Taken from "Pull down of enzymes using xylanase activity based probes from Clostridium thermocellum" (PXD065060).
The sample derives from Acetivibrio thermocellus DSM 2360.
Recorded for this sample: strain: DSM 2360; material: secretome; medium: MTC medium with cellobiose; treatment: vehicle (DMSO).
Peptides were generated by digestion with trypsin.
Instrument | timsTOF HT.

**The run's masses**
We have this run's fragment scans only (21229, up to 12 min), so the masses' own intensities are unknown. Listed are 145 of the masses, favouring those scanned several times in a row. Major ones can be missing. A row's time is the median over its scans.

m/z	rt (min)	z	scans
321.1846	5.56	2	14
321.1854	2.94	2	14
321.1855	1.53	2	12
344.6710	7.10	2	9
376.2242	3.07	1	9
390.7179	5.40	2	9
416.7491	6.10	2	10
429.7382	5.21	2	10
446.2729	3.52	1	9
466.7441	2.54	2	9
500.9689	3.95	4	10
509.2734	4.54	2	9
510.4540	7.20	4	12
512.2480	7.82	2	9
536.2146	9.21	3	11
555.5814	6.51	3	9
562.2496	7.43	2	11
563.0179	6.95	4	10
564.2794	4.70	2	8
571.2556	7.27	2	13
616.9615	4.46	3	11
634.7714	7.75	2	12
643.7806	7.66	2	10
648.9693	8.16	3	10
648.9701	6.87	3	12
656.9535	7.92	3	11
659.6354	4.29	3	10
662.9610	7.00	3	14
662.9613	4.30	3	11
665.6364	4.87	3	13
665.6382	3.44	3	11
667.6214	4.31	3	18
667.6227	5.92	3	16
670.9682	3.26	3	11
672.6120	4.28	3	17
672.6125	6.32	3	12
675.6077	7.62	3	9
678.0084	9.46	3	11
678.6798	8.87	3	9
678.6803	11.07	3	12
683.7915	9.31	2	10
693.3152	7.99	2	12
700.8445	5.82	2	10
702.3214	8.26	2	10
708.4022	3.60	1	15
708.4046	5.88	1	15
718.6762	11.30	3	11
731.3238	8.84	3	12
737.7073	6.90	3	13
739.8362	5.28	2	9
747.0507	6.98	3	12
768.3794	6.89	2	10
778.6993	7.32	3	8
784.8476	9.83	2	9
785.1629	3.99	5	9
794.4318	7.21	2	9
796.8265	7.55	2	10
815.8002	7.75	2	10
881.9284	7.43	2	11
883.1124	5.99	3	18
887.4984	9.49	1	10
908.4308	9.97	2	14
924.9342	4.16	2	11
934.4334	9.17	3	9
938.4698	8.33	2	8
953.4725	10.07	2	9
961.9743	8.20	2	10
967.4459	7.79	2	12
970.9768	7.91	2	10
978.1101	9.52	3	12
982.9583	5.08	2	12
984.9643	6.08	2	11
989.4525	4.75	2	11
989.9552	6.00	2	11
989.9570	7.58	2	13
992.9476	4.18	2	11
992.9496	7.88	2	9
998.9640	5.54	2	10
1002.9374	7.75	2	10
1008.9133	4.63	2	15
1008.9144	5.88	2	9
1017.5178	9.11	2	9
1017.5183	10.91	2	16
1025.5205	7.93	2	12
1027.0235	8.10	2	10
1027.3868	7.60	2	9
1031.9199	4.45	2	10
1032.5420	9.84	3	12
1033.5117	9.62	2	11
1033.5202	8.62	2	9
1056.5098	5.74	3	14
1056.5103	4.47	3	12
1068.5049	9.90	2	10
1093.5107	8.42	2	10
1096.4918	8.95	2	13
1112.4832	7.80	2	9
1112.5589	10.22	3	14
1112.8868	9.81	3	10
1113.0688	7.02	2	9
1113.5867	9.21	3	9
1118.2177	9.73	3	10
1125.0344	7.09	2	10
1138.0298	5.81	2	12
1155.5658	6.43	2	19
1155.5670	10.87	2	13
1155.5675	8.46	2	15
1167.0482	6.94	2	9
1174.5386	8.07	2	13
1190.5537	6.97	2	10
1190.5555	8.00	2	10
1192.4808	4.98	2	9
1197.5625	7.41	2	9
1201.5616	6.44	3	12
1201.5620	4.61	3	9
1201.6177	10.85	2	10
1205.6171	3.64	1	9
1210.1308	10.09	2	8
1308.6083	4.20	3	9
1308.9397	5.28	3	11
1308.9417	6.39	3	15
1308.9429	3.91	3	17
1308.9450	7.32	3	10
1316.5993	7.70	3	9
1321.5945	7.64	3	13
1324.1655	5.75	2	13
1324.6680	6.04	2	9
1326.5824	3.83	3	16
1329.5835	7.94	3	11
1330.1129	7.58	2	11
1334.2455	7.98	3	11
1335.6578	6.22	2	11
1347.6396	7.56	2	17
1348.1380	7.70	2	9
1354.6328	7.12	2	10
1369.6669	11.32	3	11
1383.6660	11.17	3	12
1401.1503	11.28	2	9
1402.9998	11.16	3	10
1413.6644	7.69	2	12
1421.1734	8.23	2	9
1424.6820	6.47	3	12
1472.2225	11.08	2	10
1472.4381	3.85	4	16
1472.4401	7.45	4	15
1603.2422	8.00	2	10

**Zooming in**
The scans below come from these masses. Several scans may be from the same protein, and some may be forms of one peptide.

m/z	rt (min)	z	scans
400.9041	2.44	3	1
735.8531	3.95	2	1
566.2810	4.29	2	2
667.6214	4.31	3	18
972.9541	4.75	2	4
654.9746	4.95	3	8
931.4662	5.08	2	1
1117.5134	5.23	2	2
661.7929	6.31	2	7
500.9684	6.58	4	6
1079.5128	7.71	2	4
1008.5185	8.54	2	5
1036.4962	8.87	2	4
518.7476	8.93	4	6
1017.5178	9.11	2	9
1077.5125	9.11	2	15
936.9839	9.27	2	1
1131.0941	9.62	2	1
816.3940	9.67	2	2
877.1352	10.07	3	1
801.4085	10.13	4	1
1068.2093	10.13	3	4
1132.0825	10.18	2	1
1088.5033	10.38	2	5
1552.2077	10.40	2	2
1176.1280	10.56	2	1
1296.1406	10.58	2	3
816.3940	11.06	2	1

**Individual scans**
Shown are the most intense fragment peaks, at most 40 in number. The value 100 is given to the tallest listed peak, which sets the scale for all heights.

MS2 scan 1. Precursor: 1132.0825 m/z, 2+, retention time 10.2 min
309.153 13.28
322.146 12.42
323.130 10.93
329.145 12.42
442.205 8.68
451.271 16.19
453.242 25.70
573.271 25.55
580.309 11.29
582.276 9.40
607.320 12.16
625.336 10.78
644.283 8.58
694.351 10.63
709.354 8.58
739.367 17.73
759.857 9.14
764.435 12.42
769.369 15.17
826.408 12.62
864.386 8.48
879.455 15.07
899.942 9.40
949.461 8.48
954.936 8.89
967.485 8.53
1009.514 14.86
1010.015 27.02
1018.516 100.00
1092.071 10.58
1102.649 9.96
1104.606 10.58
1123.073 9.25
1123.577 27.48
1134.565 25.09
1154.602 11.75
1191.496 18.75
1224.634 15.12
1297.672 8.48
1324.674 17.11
Matched peaks:
m/z 451.271: y_3
m/z 453.242: b_4
m/z 580.309: y_4
m/z 607.320: b_6-H2O
m/z 625.336: b_6
m/z 739.367: b_7
m/z 764.435: y_6
m/z 826.408: b_8
m/z 879.455: y_7
m/z 949.461: y_8-NH3
m/z 1009.514: y_19-H2O²⁺
m/z 1010.015: y_19-NH3²⁺
m/z 1018.516: y_19²⁺
m/z 1123.073: prec-H2O²⁺
m/z 1123.577: prec-NH3²⁺
m/z 1134.565: y_10-H2O
m/z 1297.672: b_13
m/z 1324.674: y_12
Top hit: LNPQTANSLTASVSDIAEYLR (confidence 99%)
Protein: Lipoprotein (Cthe_1555, A3DFQ2)

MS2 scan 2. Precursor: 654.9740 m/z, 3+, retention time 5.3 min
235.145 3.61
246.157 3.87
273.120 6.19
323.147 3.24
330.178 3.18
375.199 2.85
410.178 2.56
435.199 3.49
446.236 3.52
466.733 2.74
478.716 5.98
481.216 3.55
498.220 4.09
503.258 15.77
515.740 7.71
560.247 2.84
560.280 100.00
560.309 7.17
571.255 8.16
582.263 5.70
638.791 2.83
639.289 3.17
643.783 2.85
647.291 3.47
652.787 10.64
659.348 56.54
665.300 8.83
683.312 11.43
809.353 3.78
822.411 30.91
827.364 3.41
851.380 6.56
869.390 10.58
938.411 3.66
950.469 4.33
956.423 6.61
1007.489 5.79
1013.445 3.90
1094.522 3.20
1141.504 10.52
Matched peaks:
m/z 246.157: y_2
m/z 273.120: internal SGQ
m/z 323.147: b_3
m/z 330.178: y_7²⁺
m/z 375.199: y_3
m/z 410.178: b_4
m/z 435.199: b_8²⁺
m/z 446.236: y_4
m/z 466.733: y_9-H2O²⁺
m/z 478.716: b_9²⁺
m/z 481.216: b_5
m/z 498.220: b_10-H2O²⁺
m/z 503.258: y_5
m/z 560.280: y_6
m/z 571.255: b_11²⁺
m/z 582.263: b_6
m/z 643.783: b_12-H2O²⁺
m/z 652.787: b_12²⁺
m/z 659.348: y_7
m/z 665.300: b_7-H2O
m/z 683.312: b_7
m/z 822.411: y_8
m/z 851.380: b_8-H2O
m/z 869.390: b_8
m/z 938.411: b_9-H2O
m/z 950.469: y_9
m/z 956.423: b_9
m/z 1007.489: y_10
m/z 1013.445: b_10
m/z 1094.522: y_11
m/z 1141.504: b_11
Top hit: NAHSATTWSGQYVGGAEAR (confidence 99%)
Protein: Streptavidin (P22629, Streptomyces avidinii), a common contaminant

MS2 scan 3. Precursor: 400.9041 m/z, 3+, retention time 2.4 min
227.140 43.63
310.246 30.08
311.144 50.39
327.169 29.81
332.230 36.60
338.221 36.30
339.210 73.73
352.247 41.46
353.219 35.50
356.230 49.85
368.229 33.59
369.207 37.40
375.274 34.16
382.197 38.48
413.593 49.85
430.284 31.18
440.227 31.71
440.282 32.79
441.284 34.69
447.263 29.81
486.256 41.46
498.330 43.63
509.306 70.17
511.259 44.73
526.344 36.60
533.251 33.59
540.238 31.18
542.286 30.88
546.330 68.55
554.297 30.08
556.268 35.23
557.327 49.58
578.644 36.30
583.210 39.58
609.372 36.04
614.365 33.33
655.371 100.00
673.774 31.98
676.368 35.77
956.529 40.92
Matched peaks:
m/z 332.230: y_3
m/z 338.221: b_3-H2O
m/z 339.210: b_3-NH3
m/z 356.230: b_3
m/z 369.207: b_7-NH3²⁺
m/z 447.263: y_4
m/z 509.306: b_5-NH3
m/z 526.344: b_5
m/z 546.330: y_5
m/z 655.371: b_6
Top hit: KLNGIEVDGKK (confidence 95%)
Protein: Extracellular solute-binding protein family 1 (Cthe_1020, A3DE73)

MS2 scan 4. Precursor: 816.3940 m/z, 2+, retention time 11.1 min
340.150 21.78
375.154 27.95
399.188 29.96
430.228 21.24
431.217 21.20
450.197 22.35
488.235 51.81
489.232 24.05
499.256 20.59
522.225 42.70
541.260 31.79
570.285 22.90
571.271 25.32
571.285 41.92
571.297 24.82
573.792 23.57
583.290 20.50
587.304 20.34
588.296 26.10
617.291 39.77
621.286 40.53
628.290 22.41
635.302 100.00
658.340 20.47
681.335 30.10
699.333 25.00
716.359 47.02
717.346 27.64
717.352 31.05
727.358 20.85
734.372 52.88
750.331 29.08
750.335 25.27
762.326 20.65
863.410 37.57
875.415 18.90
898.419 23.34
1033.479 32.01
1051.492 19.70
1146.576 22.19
Matched peaks:
m/z 340.150: y_3
m/z 375.154: internal DTSA
m/z 399.188: b_4-H2O
m/z 430.228: internal STLQ
m/z 450.197: y_4-H2O
m/z 488.235: b_5
m/z 617.291: b_6-H2O
m/z 635.302: b_6
m/z 716.359: b_7-H2O
m/z 734.372: b_7
m/z 863.410: b_8
m/z 898.419: y_8
m/z 1033.479: b_10-H2O
m/z 1051.492: b_10
m/z 1146.576: b_11-H2O
Top hit: IDTSAFVESTLQSAY (confidence 90%)
Protein: Extracellular solute-binding protein family 1 (Cthe_1020, A3DE73)

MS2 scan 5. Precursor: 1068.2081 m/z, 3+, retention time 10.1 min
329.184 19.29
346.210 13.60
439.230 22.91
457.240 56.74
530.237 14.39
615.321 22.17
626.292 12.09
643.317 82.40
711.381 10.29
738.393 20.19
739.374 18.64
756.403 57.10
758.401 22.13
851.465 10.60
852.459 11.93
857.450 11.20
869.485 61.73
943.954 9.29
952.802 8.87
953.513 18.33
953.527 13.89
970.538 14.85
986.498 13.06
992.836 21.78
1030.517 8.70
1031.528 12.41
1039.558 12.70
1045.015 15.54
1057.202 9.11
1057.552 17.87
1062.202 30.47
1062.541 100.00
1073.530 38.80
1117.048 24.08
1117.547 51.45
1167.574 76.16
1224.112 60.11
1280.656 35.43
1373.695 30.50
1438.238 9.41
Matched peaks: none made
Top hit: no confident match

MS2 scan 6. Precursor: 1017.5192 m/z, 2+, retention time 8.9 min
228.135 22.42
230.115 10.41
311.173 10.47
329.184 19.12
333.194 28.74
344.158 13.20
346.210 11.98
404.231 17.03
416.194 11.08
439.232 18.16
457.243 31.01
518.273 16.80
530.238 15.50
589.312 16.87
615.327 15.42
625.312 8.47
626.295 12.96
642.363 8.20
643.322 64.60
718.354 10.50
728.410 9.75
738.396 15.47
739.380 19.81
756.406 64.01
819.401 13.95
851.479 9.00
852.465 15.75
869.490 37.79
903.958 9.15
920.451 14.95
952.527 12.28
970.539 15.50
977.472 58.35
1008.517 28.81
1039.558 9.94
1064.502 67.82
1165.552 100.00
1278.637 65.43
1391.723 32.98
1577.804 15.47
Matched peaks:
m/z 228.135: b_2
m/z 230.115: internal TQ
m/z 311.173: b_3-H2O
m/z 329.184: b_3
m/z 333.194: y_2
m/z 344.158: internal NTQ
m/z 404.231: y_3
m/z 416.194: internal TQW
m/z 439.232: b_4-H2O
m/z 457.243: b_4
m/z 518.273: y_4
m/z 530.238: internal NTQW
m/z 589.312: y_5
m/z 615.327: a_5
m/z 625.312: b_5-H2O
m/z 626.295: b_5-NH3
m/z 643.322: b_5
m/z 718.354: y_6
m/z 728.410: a_6
m/z 738.396: b_6-H2O
m/z 739.380: b_6-NH3
m/z 756.406: b_6
m/z 819.401: y_7
m/z 851.479: b_7-H2O
m/z 852.465: b_7-NH3
m/z 869.490: b_7
m/z 903.958: y_16²⁺
m/z 920.451: y_8
m/z 952.527: b_8-H2O
m/z 970.539: b_8
m/z 977.472: y_9
m/z 1008.517: prec-H2O²⁺
m/z 1039.558: b_9-H2O
m/z 1064.502: y_10
m/z 1165.552: y_11
m/z 1278.637: y_12
m/z 1391.723: y_13
m/z 1577.804: y_14
Top hit: INTQWLLTSGTTEANAWK (confidence 99%)
Protein: Streptavidin (P22629, Streptomyces avidinii), a common contaminant

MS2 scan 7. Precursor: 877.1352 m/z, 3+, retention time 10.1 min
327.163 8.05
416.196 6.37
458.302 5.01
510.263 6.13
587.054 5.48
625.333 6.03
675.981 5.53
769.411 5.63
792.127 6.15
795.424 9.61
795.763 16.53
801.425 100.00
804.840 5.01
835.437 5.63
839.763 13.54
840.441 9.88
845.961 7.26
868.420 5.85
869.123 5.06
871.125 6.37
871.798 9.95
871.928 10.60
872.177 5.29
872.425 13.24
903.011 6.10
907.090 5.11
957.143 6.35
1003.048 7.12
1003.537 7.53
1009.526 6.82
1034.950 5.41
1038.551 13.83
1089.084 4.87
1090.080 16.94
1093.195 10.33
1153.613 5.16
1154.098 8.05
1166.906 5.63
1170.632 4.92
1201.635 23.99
Matched peaks:
m/z 625.333: b_6
m/z 795.424: y_14²⁺
m/z 801.425: y_22³⁺
m/z 845.961: y_15²⁺
m/z 871.125: prec-H2O³⁺
m/z 1003.048: y_18²⁺
m/z 1038.551: y_19²⁺
m/z 1089.084: y_20²⁺
m/z 1201.635: y_22²⁺
Top hit: LNPQTANSLTASVSDIAEYLRPIR (confidence 90%)
Protein: Lipoprotein (Cthe_1555, A3DFQ2)

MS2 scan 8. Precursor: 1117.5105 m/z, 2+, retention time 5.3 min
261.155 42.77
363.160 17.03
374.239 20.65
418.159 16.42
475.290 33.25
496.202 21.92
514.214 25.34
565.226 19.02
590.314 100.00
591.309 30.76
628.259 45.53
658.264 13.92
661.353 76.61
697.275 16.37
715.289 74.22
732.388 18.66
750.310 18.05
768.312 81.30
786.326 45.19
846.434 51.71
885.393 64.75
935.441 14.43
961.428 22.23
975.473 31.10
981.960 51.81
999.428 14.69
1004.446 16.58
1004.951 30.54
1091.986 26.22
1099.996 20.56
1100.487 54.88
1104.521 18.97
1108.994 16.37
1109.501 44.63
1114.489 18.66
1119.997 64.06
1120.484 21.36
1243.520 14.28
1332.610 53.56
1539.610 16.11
Matched peaks:
m/z 261.155: y_2
m/z 374.239: y_3
m/z 418.159: internal STDN
m/z 475.290: y_4
m/z 514.214: b_5-NH3
m/z 590.314: y_5
m/z 628.259: b_6-NH3
m/z 661.353: y_6
m/z 715.289: b_7-NH3
m/z 732.388: y_7
m/z 786.326: b_8-NH3
m/z 846.434: y_8
m/z 885.393: b_9-NH3
m/z 975.473: y_9
m/z 999.428: b_10-NH3
m/z 1104.521: y_10
m/z 1108.994: prec-NH3²⁺
m/z 1332.610: y_12
Top hit: QVSTDNSAVNNEENAADTLNK (confidence 99%)
Protein: Translation initiation factor IF-2 (infB, A3DE44)

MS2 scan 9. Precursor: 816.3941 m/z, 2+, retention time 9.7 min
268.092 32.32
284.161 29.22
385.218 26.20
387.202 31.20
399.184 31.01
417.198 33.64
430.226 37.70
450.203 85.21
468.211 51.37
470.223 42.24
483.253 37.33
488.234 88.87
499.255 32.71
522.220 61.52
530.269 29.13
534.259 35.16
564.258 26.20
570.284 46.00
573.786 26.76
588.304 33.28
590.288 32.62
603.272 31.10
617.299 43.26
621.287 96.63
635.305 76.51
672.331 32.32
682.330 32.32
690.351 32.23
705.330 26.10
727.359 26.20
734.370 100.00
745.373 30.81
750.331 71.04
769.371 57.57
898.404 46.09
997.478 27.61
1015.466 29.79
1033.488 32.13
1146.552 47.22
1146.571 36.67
Same precursor as scan 4. Recurring here: that scan's b_5, b_6, b_7 and y_8.
Matched peaks:
m/z 399.184: b_4-H2O
m/z 417.198: b_4
m/z 430.226: internal STLQ
m/z 450.203: y_4-H2O
m/z 468.211: y_4
m/z 470.223: b_5-H2O
m/z 488.234: b_5
m/z 564.258: y_5-NH3
m/z 617.299: b_6-H2O
m/z 635.305: b_6
m/z 682.330: y_6
m/z 734.370: b_7
m/z 769.371: y_7
m/z 898.404: y_8
m/z 997.478: y_9
m/z 1033.488: b_10-H2O
m/z 1146.571: b_11-H2O
Top hit: IDTSAFVESTLQSAY (confidence 99%)
Protein: Extracellular solute-binding protein family 1 (Cthe_1020, A3DE73)

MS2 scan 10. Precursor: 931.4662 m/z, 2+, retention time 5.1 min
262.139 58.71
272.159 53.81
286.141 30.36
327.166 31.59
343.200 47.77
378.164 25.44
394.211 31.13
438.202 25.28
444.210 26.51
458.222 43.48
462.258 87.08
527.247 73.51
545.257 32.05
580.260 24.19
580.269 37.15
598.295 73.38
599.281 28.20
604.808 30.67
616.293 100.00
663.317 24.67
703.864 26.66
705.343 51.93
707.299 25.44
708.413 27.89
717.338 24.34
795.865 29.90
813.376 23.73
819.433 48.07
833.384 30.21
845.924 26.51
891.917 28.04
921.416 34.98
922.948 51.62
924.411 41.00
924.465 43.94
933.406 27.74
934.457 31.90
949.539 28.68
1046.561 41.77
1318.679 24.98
Matched peaks:
m/z 262.139: y_2
m/z 272.159: b_3
m/z 286.141: internal VAD
m/z 343.200: b_4
m/z 444.210: internal LNES
m/z 458.222: b_5
m/z 462.258: y_4
m/z 527.247: b_6-H2O
m/z 545.257: b_6
m/z 616.293: b_7
m/z 705.343: y_6
m/z 717.338: b_8
m/z 813.376: b_9-H2O
m/z 922.948: prec-NH3²⁺
Top hit: ATVADSATNVNLNESIDK (confidence 99%)
Protein: Translation initiation factor IF-2 (infB, A3DE44)

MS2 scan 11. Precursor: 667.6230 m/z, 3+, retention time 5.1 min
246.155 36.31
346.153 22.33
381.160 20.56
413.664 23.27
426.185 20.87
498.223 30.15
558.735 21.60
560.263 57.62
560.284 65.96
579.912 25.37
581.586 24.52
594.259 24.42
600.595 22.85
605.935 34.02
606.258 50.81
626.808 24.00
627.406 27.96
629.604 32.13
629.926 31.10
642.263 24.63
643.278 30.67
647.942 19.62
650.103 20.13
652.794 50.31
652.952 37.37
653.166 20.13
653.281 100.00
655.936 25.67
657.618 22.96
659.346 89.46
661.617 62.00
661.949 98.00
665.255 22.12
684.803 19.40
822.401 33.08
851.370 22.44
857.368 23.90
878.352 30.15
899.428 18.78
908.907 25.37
Matched peaks: none made
Top hit: no confident match

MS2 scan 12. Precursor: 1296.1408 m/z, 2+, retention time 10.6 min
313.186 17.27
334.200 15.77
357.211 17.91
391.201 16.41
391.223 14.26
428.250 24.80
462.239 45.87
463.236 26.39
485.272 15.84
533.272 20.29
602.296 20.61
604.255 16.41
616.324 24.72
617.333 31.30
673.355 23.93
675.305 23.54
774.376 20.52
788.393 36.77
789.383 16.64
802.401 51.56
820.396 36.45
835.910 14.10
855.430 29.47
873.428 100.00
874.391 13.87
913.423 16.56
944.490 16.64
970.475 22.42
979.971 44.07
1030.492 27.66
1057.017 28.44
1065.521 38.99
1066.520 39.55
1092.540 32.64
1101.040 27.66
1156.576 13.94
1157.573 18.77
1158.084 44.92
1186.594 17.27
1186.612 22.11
Matched peaks:
m/z 313.186: internal AAIG
m/z 357.211: b_4
m/z 391.201: y_4
m/z 428.250: b_5
m/z 462.239: y_5
m/z 533.272: y_6
m/z 616.324: b_7
m/z 673.355: b_8
m/z 802.401: b_9
m/z 820.396: y_8
m/z 855.430: b_10-H2O
m/z 873.428: b_10
m/z 970.475: b_11
m/z 1065.521: y_11
m/z 1066.520: y_11 isotope
Top hit: ITAAATSGEAPDITQVGSTWTAAIGAM (confidence 90%)
Protein: Extracellular solute-binding protein family 1 (Cthe_1020, A3DE73)

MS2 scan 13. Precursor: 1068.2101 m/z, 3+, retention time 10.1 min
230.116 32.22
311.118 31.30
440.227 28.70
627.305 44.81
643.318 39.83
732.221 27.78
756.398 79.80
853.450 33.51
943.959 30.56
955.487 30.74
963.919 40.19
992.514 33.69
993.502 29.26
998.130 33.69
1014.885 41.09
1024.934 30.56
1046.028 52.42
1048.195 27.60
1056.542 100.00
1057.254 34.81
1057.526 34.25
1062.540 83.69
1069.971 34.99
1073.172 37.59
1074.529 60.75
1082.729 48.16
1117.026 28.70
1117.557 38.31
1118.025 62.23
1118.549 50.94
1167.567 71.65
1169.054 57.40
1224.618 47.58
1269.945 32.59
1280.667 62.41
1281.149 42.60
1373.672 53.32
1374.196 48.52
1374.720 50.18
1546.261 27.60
Matched peaks: none made
Top hit: unknown

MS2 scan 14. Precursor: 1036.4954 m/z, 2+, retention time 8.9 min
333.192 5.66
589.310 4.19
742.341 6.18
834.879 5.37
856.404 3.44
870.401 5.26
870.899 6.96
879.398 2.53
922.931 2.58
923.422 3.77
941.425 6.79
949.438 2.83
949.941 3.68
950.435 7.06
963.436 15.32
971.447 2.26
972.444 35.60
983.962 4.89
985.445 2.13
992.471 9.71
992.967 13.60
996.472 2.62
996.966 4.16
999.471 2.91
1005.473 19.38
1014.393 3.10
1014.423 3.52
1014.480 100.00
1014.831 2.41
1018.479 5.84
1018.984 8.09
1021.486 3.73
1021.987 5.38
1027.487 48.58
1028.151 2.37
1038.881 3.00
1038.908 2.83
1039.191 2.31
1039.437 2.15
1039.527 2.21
Matched peaks:
m/z 333.192: y_2
m/z 589.310: y_5
m/z 922.931: y_16²⁺
m/z 971.447: y_17-NH3²⁺
m/z 1027.487: prec-H2O²⁺
Top hit: INTQWLLTSGTTEANAWK with a potassium ion in place of a proton (+37.956 Da); the site is not settled (confidence 30%)
Protein: Streptavidin (P22629, Streptomyces avidinii), a common contaminant, if the peptide is right

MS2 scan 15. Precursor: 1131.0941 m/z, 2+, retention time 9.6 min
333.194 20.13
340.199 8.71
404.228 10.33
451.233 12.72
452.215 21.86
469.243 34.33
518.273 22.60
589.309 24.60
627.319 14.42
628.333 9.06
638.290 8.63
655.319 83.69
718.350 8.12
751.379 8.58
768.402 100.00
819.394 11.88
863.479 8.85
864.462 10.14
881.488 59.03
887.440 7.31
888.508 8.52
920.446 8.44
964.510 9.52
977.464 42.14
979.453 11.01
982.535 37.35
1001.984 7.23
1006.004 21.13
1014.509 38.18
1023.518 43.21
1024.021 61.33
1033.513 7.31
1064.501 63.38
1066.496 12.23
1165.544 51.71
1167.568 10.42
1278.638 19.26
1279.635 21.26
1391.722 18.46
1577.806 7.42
Relative to scan 6, this peptide measures about 227.15 Da heavier. Shared peaks include that scan's y_7, y_8, y_9, y_10, y_11, y_12, y_13 and y_14.
Matched peaks:
m/z 333.194: y_2
m/z 404.228: y_3
m/z 518.273: y_4
m/z 589.309: y_5
m/z 718.350: y_6
m/z 819.394: y_7
m/z 920.446: y_8
m/z 977.464: y_9
m/z 1064.501: y_10
m/z 1165.544: y_11
m/z 1278.638: y_12
m/z 1279.635: y_12 isotope
m/z 1391.722: y_13
m/z 1577.806: y_14
Top hit: ARINTQWLLTSGTTEANAWK (confidence 99%)
Protein: Streptavidin (P22629, Streptomyces avidinii), a common contaminant

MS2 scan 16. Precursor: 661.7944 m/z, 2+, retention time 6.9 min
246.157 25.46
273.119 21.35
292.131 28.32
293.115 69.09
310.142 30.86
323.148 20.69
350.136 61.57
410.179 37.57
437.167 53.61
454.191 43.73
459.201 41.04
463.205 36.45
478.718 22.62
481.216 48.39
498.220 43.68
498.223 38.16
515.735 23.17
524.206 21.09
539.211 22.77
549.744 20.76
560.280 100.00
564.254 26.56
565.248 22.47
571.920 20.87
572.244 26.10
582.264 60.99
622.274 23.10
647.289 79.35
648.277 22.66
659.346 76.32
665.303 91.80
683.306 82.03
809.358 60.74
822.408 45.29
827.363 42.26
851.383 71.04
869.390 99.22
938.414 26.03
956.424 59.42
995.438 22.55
Against scan 2, the neutral mass is about 640.33 Da lighter. The peaks in common include that scan's b_3, b_4, b_5, b_6, b_7, b_8, b_9 and b_9²⁺. Shifted by that mass: that scan's y_9 to 310.142 (y_2 here), y_11 to 454.191 (y_4 here).
Matched peaks:
m/z 273.119: internal SGQ
m/z 292.131: y_2-H2O
m/z 293.115: y_2-NH3
m/z 310.142: y_2
m/z 323.148: b_3
m/z 350.136: y_3-NH3
m/z 410.179: b_4
m/z 437.167: y_4-NH3
m/z 454.191: y_4
m/z 459.201: internal WSGQ
m/z 463.205: b_5-H2O
m/z 478.718: b_9²⁺
m/z 481.216: b_5
m/z 498.220: b_10-H2O²⁺
m/z 564.254: b_6-H2O
m/z 582.264: b_6
m/z 622.274: y_5-H2O
m/z 665.303: b_7-H2O
m/z 683.306: b_7
m/z 851.383: b_8-H2O
m/z 869.390: b_8
m/z 938.414: b_9-H2O
m/z 956.424: b_9
m/z 995.438: b_10-H2O
Top hit: NAHSATTWSGQY (confidence 99%)
Protein: Streptavidin (P22629, Streptomyces avidinii), a common contaminant

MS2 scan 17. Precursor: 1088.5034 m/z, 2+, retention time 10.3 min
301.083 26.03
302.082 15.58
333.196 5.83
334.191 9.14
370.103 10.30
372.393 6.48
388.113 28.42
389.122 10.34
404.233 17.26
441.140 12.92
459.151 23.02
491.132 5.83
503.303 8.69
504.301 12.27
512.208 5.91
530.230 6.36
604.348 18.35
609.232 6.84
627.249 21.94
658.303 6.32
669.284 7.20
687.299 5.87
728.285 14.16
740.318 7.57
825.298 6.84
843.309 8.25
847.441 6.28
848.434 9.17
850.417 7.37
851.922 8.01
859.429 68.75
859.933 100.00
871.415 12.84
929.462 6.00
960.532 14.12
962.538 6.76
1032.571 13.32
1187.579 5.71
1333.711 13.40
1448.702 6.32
Matched peaks:
m/z 301.083: b_2
m/z 333.196: y_2
m/z 370.103: b_3-H2O
m/z 388.113: b_3
m/z 404.233: y_3
m/z 441.140: b_4-H2O
m/z 459.151: b_4
m/z 503.303: y_4
m/z 604.348: y_5
m/z 609.232: b_6-H2O
m/z 627.249: b_6
m/z 728.285: b_7
m/z 825.298: b_8-H2O
m/z 843.309: b_8
m/z 847.441: y_7
m/z 850.417: y_17-H2O²⁺
m/z 859.429: y_17²⁺
m/z 859.933: y_17²⁺ isotope
m/z 929.462: y_19-H2O²⁺
m/z 960.532: y_8
m/z 1333.711: y_13
m/z 1448.702: y_14
Top hit: YDSAPATDGSGTALGWTVAWK with a sodium ion in place of a proton (+21.982 Da) (unlocalised) (confidence 90%)
Protein: Streptavidin (P22629, Streptomyces avidinii), a common contaminant

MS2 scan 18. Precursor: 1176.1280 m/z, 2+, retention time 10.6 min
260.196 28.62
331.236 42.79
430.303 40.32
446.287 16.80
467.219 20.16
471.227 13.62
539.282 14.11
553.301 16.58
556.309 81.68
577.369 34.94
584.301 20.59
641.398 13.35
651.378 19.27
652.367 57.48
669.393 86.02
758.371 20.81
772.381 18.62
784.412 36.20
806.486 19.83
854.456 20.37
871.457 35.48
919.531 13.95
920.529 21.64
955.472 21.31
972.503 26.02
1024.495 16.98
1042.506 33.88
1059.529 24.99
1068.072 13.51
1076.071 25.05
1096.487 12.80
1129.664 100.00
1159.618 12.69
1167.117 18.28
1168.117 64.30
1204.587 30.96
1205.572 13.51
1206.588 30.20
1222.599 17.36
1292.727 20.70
Matched peaks:
m/z 260.196: y_2
m/z 331.236: y_3
m/z 430.303: y_4
m/z 539.282: b_5-NH3
m/z 553.301: internal PINDI
m/z 556.309: b_5
m/z 577.369: y_5
m/z 641.398: a_6
m/z 651.378: b_6-H2O
m/z 652.367: b_6-NH3
m/z 669.393: b_6
m/z 784.412: b_7
m/z 871.457: b_8
m/z 919.531: y_8
m/z 955.472: b_9-NH3
m/z 972.503: b_9
m/z 1042.506: b_10-NH3
m/z 1059.529: b_10
m/z 1076.071: y_19²⁺
m/z 1129.664: y_10
m/z 1167.117: prec-H2O²⁺
m/z 1204.587: b_11-H2O
m/z 1205.572: b_11-NH3
m/z 1222.599: b_11
m/z 1292.727: y_11
Top hit: TVLNQIDSTSYPINDIFVALK (confidence 99%)
Protein: Fimbrial assembly family protein (Cthe_1102, A3DEF5)

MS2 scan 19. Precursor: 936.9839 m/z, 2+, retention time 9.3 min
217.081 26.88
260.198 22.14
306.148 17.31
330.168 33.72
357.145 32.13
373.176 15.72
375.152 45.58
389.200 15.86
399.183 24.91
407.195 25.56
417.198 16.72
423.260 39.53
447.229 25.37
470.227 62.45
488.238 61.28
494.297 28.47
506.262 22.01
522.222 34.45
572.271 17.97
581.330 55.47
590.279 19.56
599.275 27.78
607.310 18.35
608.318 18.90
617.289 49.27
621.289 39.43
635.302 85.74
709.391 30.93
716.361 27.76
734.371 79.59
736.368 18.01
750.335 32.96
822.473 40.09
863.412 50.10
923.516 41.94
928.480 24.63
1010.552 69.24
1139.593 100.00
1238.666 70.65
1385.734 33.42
Relative to scan 9, the neutral mass is about 241.18 Da heavier. The peaks in common include scan 9's b_4, b_5, b_6 and b_7. Shifted by that mass: that scan's y_4 to 709.391 (y_6 here), y_6 to 923.516 (y_8 here), y_7 to 1010.552 (y_9 here), y_8 to 1139.593 (y_10 here), y_9 to 1238.666 (y_11 here).
Matched peaks:
m/z 217.081: internal DT
m/z 260.198: y_2
m/z 330.168: b_3
m/z 375.152: internal DTSA
m/z 399.183: b_4-H2O
m/z 407.195: internal TSAF
m/z 417.198: b_4
m/z 423.260: y_3
m/z 470.227: b_5-H2O
m/z 488.238: b_5
m/z 494.297: y_4
m/z 581.330: y_5
m/z 607.310: a_6
m/z 617.289: b_6-H2O
m/z 635.302: b_6
m/z 709.391: y_6
m/z 716.361: b_7-H2O
m/z 734.371: b_7
m/z 822.473: y_7
m/z 863.412: b_8
m/z 923.516: y_8
m/z 928.480: prec-NH3²⁺
m/z 1010.552: y_9
m/z 1139.593: y_10
m/z 1238.666: y_11
m/z 1385.734: y_12
Top hit: IDTSAFVESTLQSAYIK (confidence 99%)
Protein: Extracellular solute-binding protein family 1 (Cthe_1020, A3DE73)

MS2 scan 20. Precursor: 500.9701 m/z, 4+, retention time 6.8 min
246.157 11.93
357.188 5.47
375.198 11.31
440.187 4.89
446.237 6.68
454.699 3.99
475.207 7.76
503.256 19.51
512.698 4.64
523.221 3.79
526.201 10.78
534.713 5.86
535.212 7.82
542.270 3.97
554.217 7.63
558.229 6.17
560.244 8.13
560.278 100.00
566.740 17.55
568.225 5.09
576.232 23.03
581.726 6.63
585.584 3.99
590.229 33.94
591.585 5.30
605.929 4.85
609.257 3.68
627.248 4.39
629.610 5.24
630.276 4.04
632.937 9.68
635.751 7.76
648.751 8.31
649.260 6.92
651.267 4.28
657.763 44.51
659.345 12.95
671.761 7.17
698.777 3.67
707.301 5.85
Matched peaks: none made
Top hit: no confident match

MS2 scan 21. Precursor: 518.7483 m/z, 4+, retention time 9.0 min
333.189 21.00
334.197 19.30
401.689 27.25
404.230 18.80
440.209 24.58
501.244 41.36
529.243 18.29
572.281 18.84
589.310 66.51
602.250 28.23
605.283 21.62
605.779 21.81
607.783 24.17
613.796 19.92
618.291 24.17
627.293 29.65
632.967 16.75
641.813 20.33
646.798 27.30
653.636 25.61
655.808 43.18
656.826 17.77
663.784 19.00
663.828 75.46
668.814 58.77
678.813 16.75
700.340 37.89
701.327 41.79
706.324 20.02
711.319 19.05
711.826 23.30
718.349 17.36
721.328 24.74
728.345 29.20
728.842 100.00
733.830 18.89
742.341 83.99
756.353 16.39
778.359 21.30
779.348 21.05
Matched peaks:
m/z 333.189: y_2
m/z 404.230: y_3
m/z 440.209: b_4-NH3
m/z 501.244: y_4-NH3
m/z 572.281: y_5-NH3
m/z 589.310: y_5
m/z 602.250: y_11²⁺
m/z 706.324: y_13-H2O²⁺
Top hit: INTQWLLTSGTTEANAWK, carrying a potassium ion in place of a proton (+37.956 Da) at an undetermined site (confidence 35%)
Protein: Streptavidin (P22629, Streptomyces avidinii), a common contaminant, if the peptide is right

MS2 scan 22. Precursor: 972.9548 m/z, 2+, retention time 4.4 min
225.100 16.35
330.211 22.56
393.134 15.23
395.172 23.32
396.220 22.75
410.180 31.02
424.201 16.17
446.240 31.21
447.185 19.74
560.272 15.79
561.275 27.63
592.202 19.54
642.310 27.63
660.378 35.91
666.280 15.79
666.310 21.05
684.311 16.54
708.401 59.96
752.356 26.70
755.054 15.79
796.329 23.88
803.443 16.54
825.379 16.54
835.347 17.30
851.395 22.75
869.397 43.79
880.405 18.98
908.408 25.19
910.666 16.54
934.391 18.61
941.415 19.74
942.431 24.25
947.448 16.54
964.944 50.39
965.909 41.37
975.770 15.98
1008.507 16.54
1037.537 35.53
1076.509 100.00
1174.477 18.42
Matched peaks: none made
Top hit: unassigned

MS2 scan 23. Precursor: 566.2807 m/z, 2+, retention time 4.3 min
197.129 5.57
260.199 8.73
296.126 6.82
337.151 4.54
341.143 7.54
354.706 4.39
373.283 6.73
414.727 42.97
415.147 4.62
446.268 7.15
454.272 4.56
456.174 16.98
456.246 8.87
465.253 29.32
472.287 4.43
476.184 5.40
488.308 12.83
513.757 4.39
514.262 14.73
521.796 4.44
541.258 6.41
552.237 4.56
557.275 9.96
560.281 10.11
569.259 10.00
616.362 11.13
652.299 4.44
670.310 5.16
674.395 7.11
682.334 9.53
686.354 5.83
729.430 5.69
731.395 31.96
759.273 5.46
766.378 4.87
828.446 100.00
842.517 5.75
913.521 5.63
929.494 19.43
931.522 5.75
Matched peaks:
m/z 260.199: y_2
m/z 373.283: y_3
m/z 414.727: y_7²⁺
m/z 456.174: internal PDQD
m/z 456.246: y_8-H2O²⁺
m/z 465.253: y_8²⁺
m/z 488.308: y_4
m/z 513.757: y_9-H2O²⁺
m/z 557.275: prec-H2O²⁺
m/z 569.259: internal PDQDL
m/z 616.362: y_5
m/z 731.395: y_6
m/z 759.273: b_7
m/z 828.446: y_7
m/z 929.494: y_8
Top hit: SDTPDQDLLK (confidence 99%)
Protein: Extracellular solute-binding protein family 1 (Cthe_1020, A3DE73)

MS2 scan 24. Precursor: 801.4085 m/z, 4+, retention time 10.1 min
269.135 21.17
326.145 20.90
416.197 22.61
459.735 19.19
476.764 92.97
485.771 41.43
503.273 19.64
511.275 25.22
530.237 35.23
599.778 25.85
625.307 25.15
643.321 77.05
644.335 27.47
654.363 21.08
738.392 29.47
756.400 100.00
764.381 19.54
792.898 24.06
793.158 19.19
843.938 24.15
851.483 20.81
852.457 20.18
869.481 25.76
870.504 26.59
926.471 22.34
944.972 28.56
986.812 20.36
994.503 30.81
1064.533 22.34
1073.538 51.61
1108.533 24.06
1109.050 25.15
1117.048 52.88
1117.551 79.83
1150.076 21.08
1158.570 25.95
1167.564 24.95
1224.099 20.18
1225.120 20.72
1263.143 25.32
Matched peaks:
m/z 269.135: y_7³⁺
m/z 530.237: internal NTQW
m/z 625.307: b_5-H2O
m/z 643.321: b_5
m/z 738.392: b_6-H2O
m/z 756.400: b_6
m/z 843.938: y_15²⁺
m/z 851.483: b_7-H2O
m/z 852.457: b_7-NH3
m/z 869.481: b_7
m/z 994.503: y_18²⁺
m/z 1064.533: y_20-H2O²⁺
m/z 1073.538: y_20²⁺
m/z 1108.533: y_21-NH3²⁺
m/z 1117.048: y_21²⁺
m/z 1117.551: y_21²⁺ isotope
m/z 1150.076: b_21²⁺
m/z 1158.570: y_22-H2O²⁺
m/z 1167.564: y_22²⁺
m/z 1224.099: y_23²⁺
Top hit: INTQWLLTSGTTEANAWKS(-h2o)TLVGHDTFTK (confidence 10%); INTQWLLTSGTTEANAWKSTLVGHD(-h2o)TFTK (confidence 10%); INTQWLLTSGTTEANAWKST(-h2o)LVGHDTFTK (confidence 5%); INTQWLLTSGTTEANAWKSTLVGHDT(-h2o)FTK (confidence 5%)
The fragments leave the site open.
Protein: Streptavidin (P22629, Streptomyces avidinii), a common contaminant, if the peptide is right

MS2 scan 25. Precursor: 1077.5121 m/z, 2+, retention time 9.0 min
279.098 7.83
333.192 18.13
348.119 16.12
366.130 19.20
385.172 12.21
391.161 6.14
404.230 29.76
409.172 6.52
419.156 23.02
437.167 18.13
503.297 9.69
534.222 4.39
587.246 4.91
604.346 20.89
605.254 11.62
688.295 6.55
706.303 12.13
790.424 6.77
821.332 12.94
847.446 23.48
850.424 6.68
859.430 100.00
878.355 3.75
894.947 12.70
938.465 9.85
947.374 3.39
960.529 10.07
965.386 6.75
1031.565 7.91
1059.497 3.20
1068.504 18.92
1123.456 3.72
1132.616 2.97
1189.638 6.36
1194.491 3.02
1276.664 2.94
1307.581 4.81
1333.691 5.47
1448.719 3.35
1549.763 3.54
Compared with scan 17, the neutral mass is about 21.98 Da lighter. Recurring here: scan 17's y_3, y_4, y_5, y_7, y_8, y_13, y_14 and y_17²⁺. Moved by the same mass: scan 17's b_2 to 279.098, b_3 to 366.130, b_4 to 437.167, b_6 to 605.254, b_7 to 706.303.
Matched peaks:
m/z 279.098: b_2
m/z 333.192: y_2
m/z 348.119: b_3-H2O
m/z 366.130: b_3
m/z 385.172: internal PATD
m/z 404.230: y_3
m/z 409.172: a_4
m/z 419.156: b_4-H2O
m/z 437.167: b_4
m/z 503.297: y_4
m/z 534.222: b_5
m/z 587.246: b_6-H2O
m/z 604.346: y_5
m/z 605.254: b_6
m/z 688.295: b_7-H2O
m/z 706.303: b_7
m/z 790.424: y_6
m/z 821.332: b_8
m/z 847.446: y_7
m/z 850.424: y_17-H2O²⁺
m/z 859.430: y_17²⁺
m/z 878.355: b_9
m/z 894.947: y_18²⁺
m/z 938.465: y_19²⁺
m/z 947.374: b_10-H2O
m/z 960.529: y_8
m/z 965.386: b_10
m/z 1031.565: y_9
m/z 1068.504: prec-H2O²⁺
m/z 1123.456: b_12
m/z 1132.616: y_10
m/z 1189.638: y_11
m/z 1194.491: b_13
m/z 1276.664: y_12
m/z 1307.581: b_14
m/z 1333.691: y_13
m/z 1448.719: y_14
m/z 1549.763: y_15
Top hit: YDSAPATDGSGTALGWTVAWK (confidence 98%)
Protein: Streptavidin (P22629, Streptomyces avidinii), a common contaminant

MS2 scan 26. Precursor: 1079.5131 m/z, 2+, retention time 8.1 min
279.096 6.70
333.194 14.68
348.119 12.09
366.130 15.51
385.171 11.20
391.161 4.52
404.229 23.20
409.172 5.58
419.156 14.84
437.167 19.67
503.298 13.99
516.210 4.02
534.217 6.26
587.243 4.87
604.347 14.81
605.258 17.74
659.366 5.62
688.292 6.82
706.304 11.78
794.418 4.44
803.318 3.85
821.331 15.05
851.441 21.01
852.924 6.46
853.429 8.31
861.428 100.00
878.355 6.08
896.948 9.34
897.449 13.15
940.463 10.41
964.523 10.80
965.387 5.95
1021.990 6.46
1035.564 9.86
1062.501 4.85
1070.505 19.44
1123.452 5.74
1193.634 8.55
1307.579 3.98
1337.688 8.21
Against scan 25, the neutral mass is about 4.00 Da heavier. Recurring here: that scan's b_9, b_10, b_12, b_14, y_2, y_3, y_4 and y_5. Moved by the same mass: scan 25's y_6 to 794.418, y_7 to 851.441, y_8 to 964.523, y_9 to 1035.564, y_11 to 1193.634.
Matched peaks:
m/z 279.096: b_2
m/z 333.194: y_2
m/z 348.119: b_3-H2O
m/z 366.130: b_3
m/z 385.171: internal PATD
m/z 404.229: y_3
m/z 409.172: a_4
m/z 419.156: b_4-H2O
m/z 437.167: b_4
m/z 503.298: y_4
m/z 516.210: b_5-H2O
m/z 534.217: b_5
m/z 587.243: b_6-H2O
m/z 604.347: y_5
m/z 605.258: b_6
m/z 688.292: b_7-H2O
m/z 706.304: b_7
m/z 794.418: y_6
m/z 803.318: b_8-H2O
m/z 821.331: b_8
m/z 851.441: y_7
m/z 852.924: y_17-NH3²⁺
m/z 853.429: y_17-NH3²⁺ isotope
m/z 861.428: y_17²⁺
m/z 878.355: b_9
m/z 896.948: y_18²⁺
m/z 897.449: y_18²⁺ isotope
m/z 940.463: y_19²⁺
m/z 964.523: y_8
m/z 965.387: b_10
m/z 1035.564: y_9
m/z 1070.505: prec-H2O²⁺
m/z 1123.452: b_12
m/z 1193.634: y_11
m/z 1307.579: b_14
m/z 1337.688: y_13
Top hit: YDSAPATDGSGTALGW(kyn)TVAWK (confidence 90%)
Protein: Streptavidin (P22629, Streptomyces avidinii), a common contaminant

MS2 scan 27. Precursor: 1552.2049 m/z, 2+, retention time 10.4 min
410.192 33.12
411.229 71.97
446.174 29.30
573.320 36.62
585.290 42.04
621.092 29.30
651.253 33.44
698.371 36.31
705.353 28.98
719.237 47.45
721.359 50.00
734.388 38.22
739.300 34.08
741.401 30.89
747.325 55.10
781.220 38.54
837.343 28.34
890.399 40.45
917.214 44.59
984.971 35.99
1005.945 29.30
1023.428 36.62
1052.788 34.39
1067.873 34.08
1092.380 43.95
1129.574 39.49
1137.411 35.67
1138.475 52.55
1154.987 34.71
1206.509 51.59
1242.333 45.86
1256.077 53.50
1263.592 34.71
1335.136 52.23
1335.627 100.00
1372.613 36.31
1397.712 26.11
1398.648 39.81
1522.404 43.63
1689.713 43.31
Matched peaks:
m/z 411.229: y_3
m/z 585.290: y_5
m/z 698.371: y_6
m/z 747.325: b_7
Top hit: NTSDIESAFGDGAYATAFM(ox)GPWVISSYTK isolated at M+1 (confidence 50%); NTSDIESAFGDGAYATAFMGPW(ox)VISSYTK isolated at M+1 (confidence 5%)
The fragments leave the site open.
Protein: Extracellular solute-binding protein family 1 (Cthe_1020, A3DE73), if the peptide is right

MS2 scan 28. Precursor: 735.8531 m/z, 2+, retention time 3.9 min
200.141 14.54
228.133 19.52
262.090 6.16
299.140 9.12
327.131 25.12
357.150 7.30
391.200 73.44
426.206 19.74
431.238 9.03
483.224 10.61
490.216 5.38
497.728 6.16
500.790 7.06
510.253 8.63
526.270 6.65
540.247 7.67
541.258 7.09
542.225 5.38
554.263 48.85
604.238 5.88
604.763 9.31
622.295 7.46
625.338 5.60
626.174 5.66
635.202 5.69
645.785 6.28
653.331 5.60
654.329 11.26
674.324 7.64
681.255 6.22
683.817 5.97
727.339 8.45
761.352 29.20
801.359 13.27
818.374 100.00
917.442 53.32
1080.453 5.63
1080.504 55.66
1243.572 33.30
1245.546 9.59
Matched peaks:
m/z 200.141: a_2
m/z 228.133: b_2
m/z 391.200: b_3
m/z 426.206: internal YYV
m/z 431.238: y_4
m/z 483.224: internal YYVG
m/z 526.270: a_4
m/z 554.263: b_4
m/z 622.295: y_11²⁺
m/z 625.338: a_5
m/z 653.331: b_5
m/z 674.324: y_6
m/z 727.339: prec-NH3²⁺
m/z 761.352: y_7
m/z 801.359: y_8-NH3
m/z 818.374: y_8
m/z 917.442: y_9
m/z 1080.504: y_10
m/z 1243.572: y_11
Top hit: NIYYVGSNENAAR (confidence 99%)
Protein: Inner-membrane translocator (Cthe_0392, A3DCF1)

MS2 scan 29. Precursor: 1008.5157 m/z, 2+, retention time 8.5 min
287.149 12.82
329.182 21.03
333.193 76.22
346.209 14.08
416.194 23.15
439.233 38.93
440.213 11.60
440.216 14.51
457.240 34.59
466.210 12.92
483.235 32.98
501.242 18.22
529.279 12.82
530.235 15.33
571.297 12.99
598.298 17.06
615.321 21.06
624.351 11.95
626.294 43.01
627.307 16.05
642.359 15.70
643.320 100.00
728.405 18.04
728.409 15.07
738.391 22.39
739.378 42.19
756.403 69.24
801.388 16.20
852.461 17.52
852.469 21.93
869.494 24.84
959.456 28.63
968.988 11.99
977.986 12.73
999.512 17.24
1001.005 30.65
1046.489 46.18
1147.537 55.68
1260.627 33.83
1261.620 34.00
Matched peaks:
m/z 329.182: b_3
m/z 333.193: y_2
m/z 416.194: internal TQW
m/z 439.233: b_4-H2O
m/z 440.213: b_4-NH3
m/z 457.240: b_4
m/z 501.242: y_4-NH3
m/z 529.279: internal TQWL
m/z 530.235: internal NTQW
m/z 615.321: a_5
m/z 626.294: b_5-NH3
m/z 643.320: b_5
m/z 728.409: a_6
m/z 738.391: b_6-H2O
m/z 739.378: b_6-NH3
m/z 756.403: b_6
m/z 801.388: y_7
m/z 852.461: b_7-NH3
m/z 869.494: b_7
m/z 959.456: y_9
m/z 999.512: prec-H2O²⁺
m/z 1046.489: y_10
m/z 1147.537: y_11
m/z 1260.627: y_12
m/z 1261.620: y_12 isotope
Top hit: INTQWLLTSGTTE(-h2o)ANAWK (confidence 25%); INTQWLLTSGTT(-h2o)EANAWK (confidence 20%)
The fragments leave the site open.
Protein: Streptavidin (P22629, Streptomyces avidinii), a common contaminant, if the peptide is right

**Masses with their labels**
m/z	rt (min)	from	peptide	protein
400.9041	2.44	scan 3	KLNGIEVDGKK	Extracellular solute-binding protein family 1 (A3DE73)
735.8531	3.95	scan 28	NIYYVGSNENAAR	Inner-membrane translocator (A3DCF1)
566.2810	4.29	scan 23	SDTPDQDLLK	Extracellular solute-binding protein family 1 (A3DE73)
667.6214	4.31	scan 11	not assigned	-
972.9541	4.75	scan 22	not assigned	-
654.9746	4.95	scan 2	NAHSATTWSGQYVGGAEAR	Streptavidin (P22629) of Streptomyces avidinii, a contaminant
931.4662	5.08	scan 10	ATVADSATNVNLNESIDK	infB
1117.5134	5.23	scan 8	QVSTDNSAVNNEENAADTLNK	infB
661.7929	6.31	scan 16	NAHSATTWSGQY	Streptavidin (P22629) of Streptomyces avidinii, a contaminant
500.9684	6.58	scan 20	not assigned	-
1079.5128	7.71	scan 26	YDSAPATDGSGTALGW(kyn)TVAWK	Streptavidin (P22629) of Streptomyces avidinii, a contaminant
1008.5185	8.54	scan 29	INTQWLLTSGTTE(-h2o)ANAWK (only a guess)	Streptavidin (P22629) of Streptomyces avidinii, a contaminant, if the peptide is right
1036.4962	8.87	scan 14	INTQWLLTSGTTEANAWK plus a potassium ion in place of a proton (+37.956 Da), site not determined (only a guess)	Streptavidin (P22629) of Streptomyces avidinii, a contaminant, if the peptide is right
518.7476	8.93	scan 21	INTQWLLTSGTTEANAWK + a potassium ion in place of a proton (+37.956 Da) (site open) (only a guess)	Streptavidin (P22629) of Streptomyces avidinii, a contaminant, if the peptide is right
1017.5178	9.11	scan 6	INTQWLLTSGTTEANAWK	Streptavidin (P22629) of Streptomyces avidinii, a contaminant
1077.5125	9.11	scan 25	YDSAPATDGSGTALGWTVAWK	Streptavidin (P22629) of Streptomyces avidinii, a contaminant
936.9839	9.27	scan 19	IDTSAFVESTLQSAYIK	Extracellular solute-binding protein family 1 (A3DE73)
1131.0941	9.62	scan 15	ARINTQWLLTSGTTEANAWK	Streptavidin (P22629) of Streptomyces avidinii, a contaminant
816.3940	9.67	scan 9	IDTSAFVESTLQSAY	Extracellular solute-binding protein family 1 (A3DE73)
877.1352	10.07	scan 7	LNPQTANSLTASVSDIAEYLRPIR	Lipoprotein (A3DFQ2)
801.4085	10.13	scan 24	INTQWLLTSGTTEANAWKS(-h2o)TLVGHDTFTK (only a guess)	Streptavidin (P22629) of Streptomyces avidinii, a contaminant, if the peptide is right
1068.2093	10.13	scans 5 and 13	not assigned	-
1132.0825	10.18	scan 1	LNPQTANSLTASVSDIAEYLR	Lipoprotein (A3DFQ2)
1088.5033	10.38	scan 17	YDSAPATDGSGTALGWTVAWK + a sodium ion in place of a proton (+21.982 Da) (site open)	Streptavidin (P22629) of Streptomyces avidinii, a contaminant
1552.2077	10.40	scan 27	NTSDIESAFGDGAYATAFM(ox)GPWVISSYTK isolated at M+1 (uncertain)	Extracellular solute-binding protein family 1 (A3DE73), if the peptide is right
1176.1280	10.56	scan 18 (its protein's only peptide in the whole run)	TVLNQIDSTSYPINDIFVALK	Fimbrial assembly family protein (A3DEF5) (rests on one peptide)
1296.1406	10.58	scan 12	ITAAATSGEAPDITQVGSTWTAAIGAM	Extracellular solute-binding protein family 1 (A3DE73)
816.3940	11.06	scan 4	IDTSAFVESTLQSAY	Extracellular solute-binding protein family 1 (A3DE73)

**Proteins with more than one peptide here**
- Scans 1 and 7: 2 peptides of Lipoprotein (Cthe_1555, A3DFQ2). These scans cover residues 179-202 of its 294 residues.
- Scans 2, 6, 15, 16, 17, 25 and 26: 5 peptides of Streptavidin (P22629, Streptomyces avidinii), a common contaminant. These scans cover residues 84-104 and 109-145 of its 183 residues. Scans 14, 21, 24 and 29 may belong here too.
- Scans 3, 4, 9, 12, 19 and 23: 5 peptides of Extracellular solute-binding protein family 1 (Cthe_1020, A3DE73). These scans cover residues 60-69, 97-123, 134-150 and 197-207 of its 459 residues. Scan 27 may belong here too.
- Scans 8 and 10: 2 peptides of Translation initiation factor IF-2 (infB, A3DE44). These scans cover residues 215-232 and 241-261 of its 1035 residues.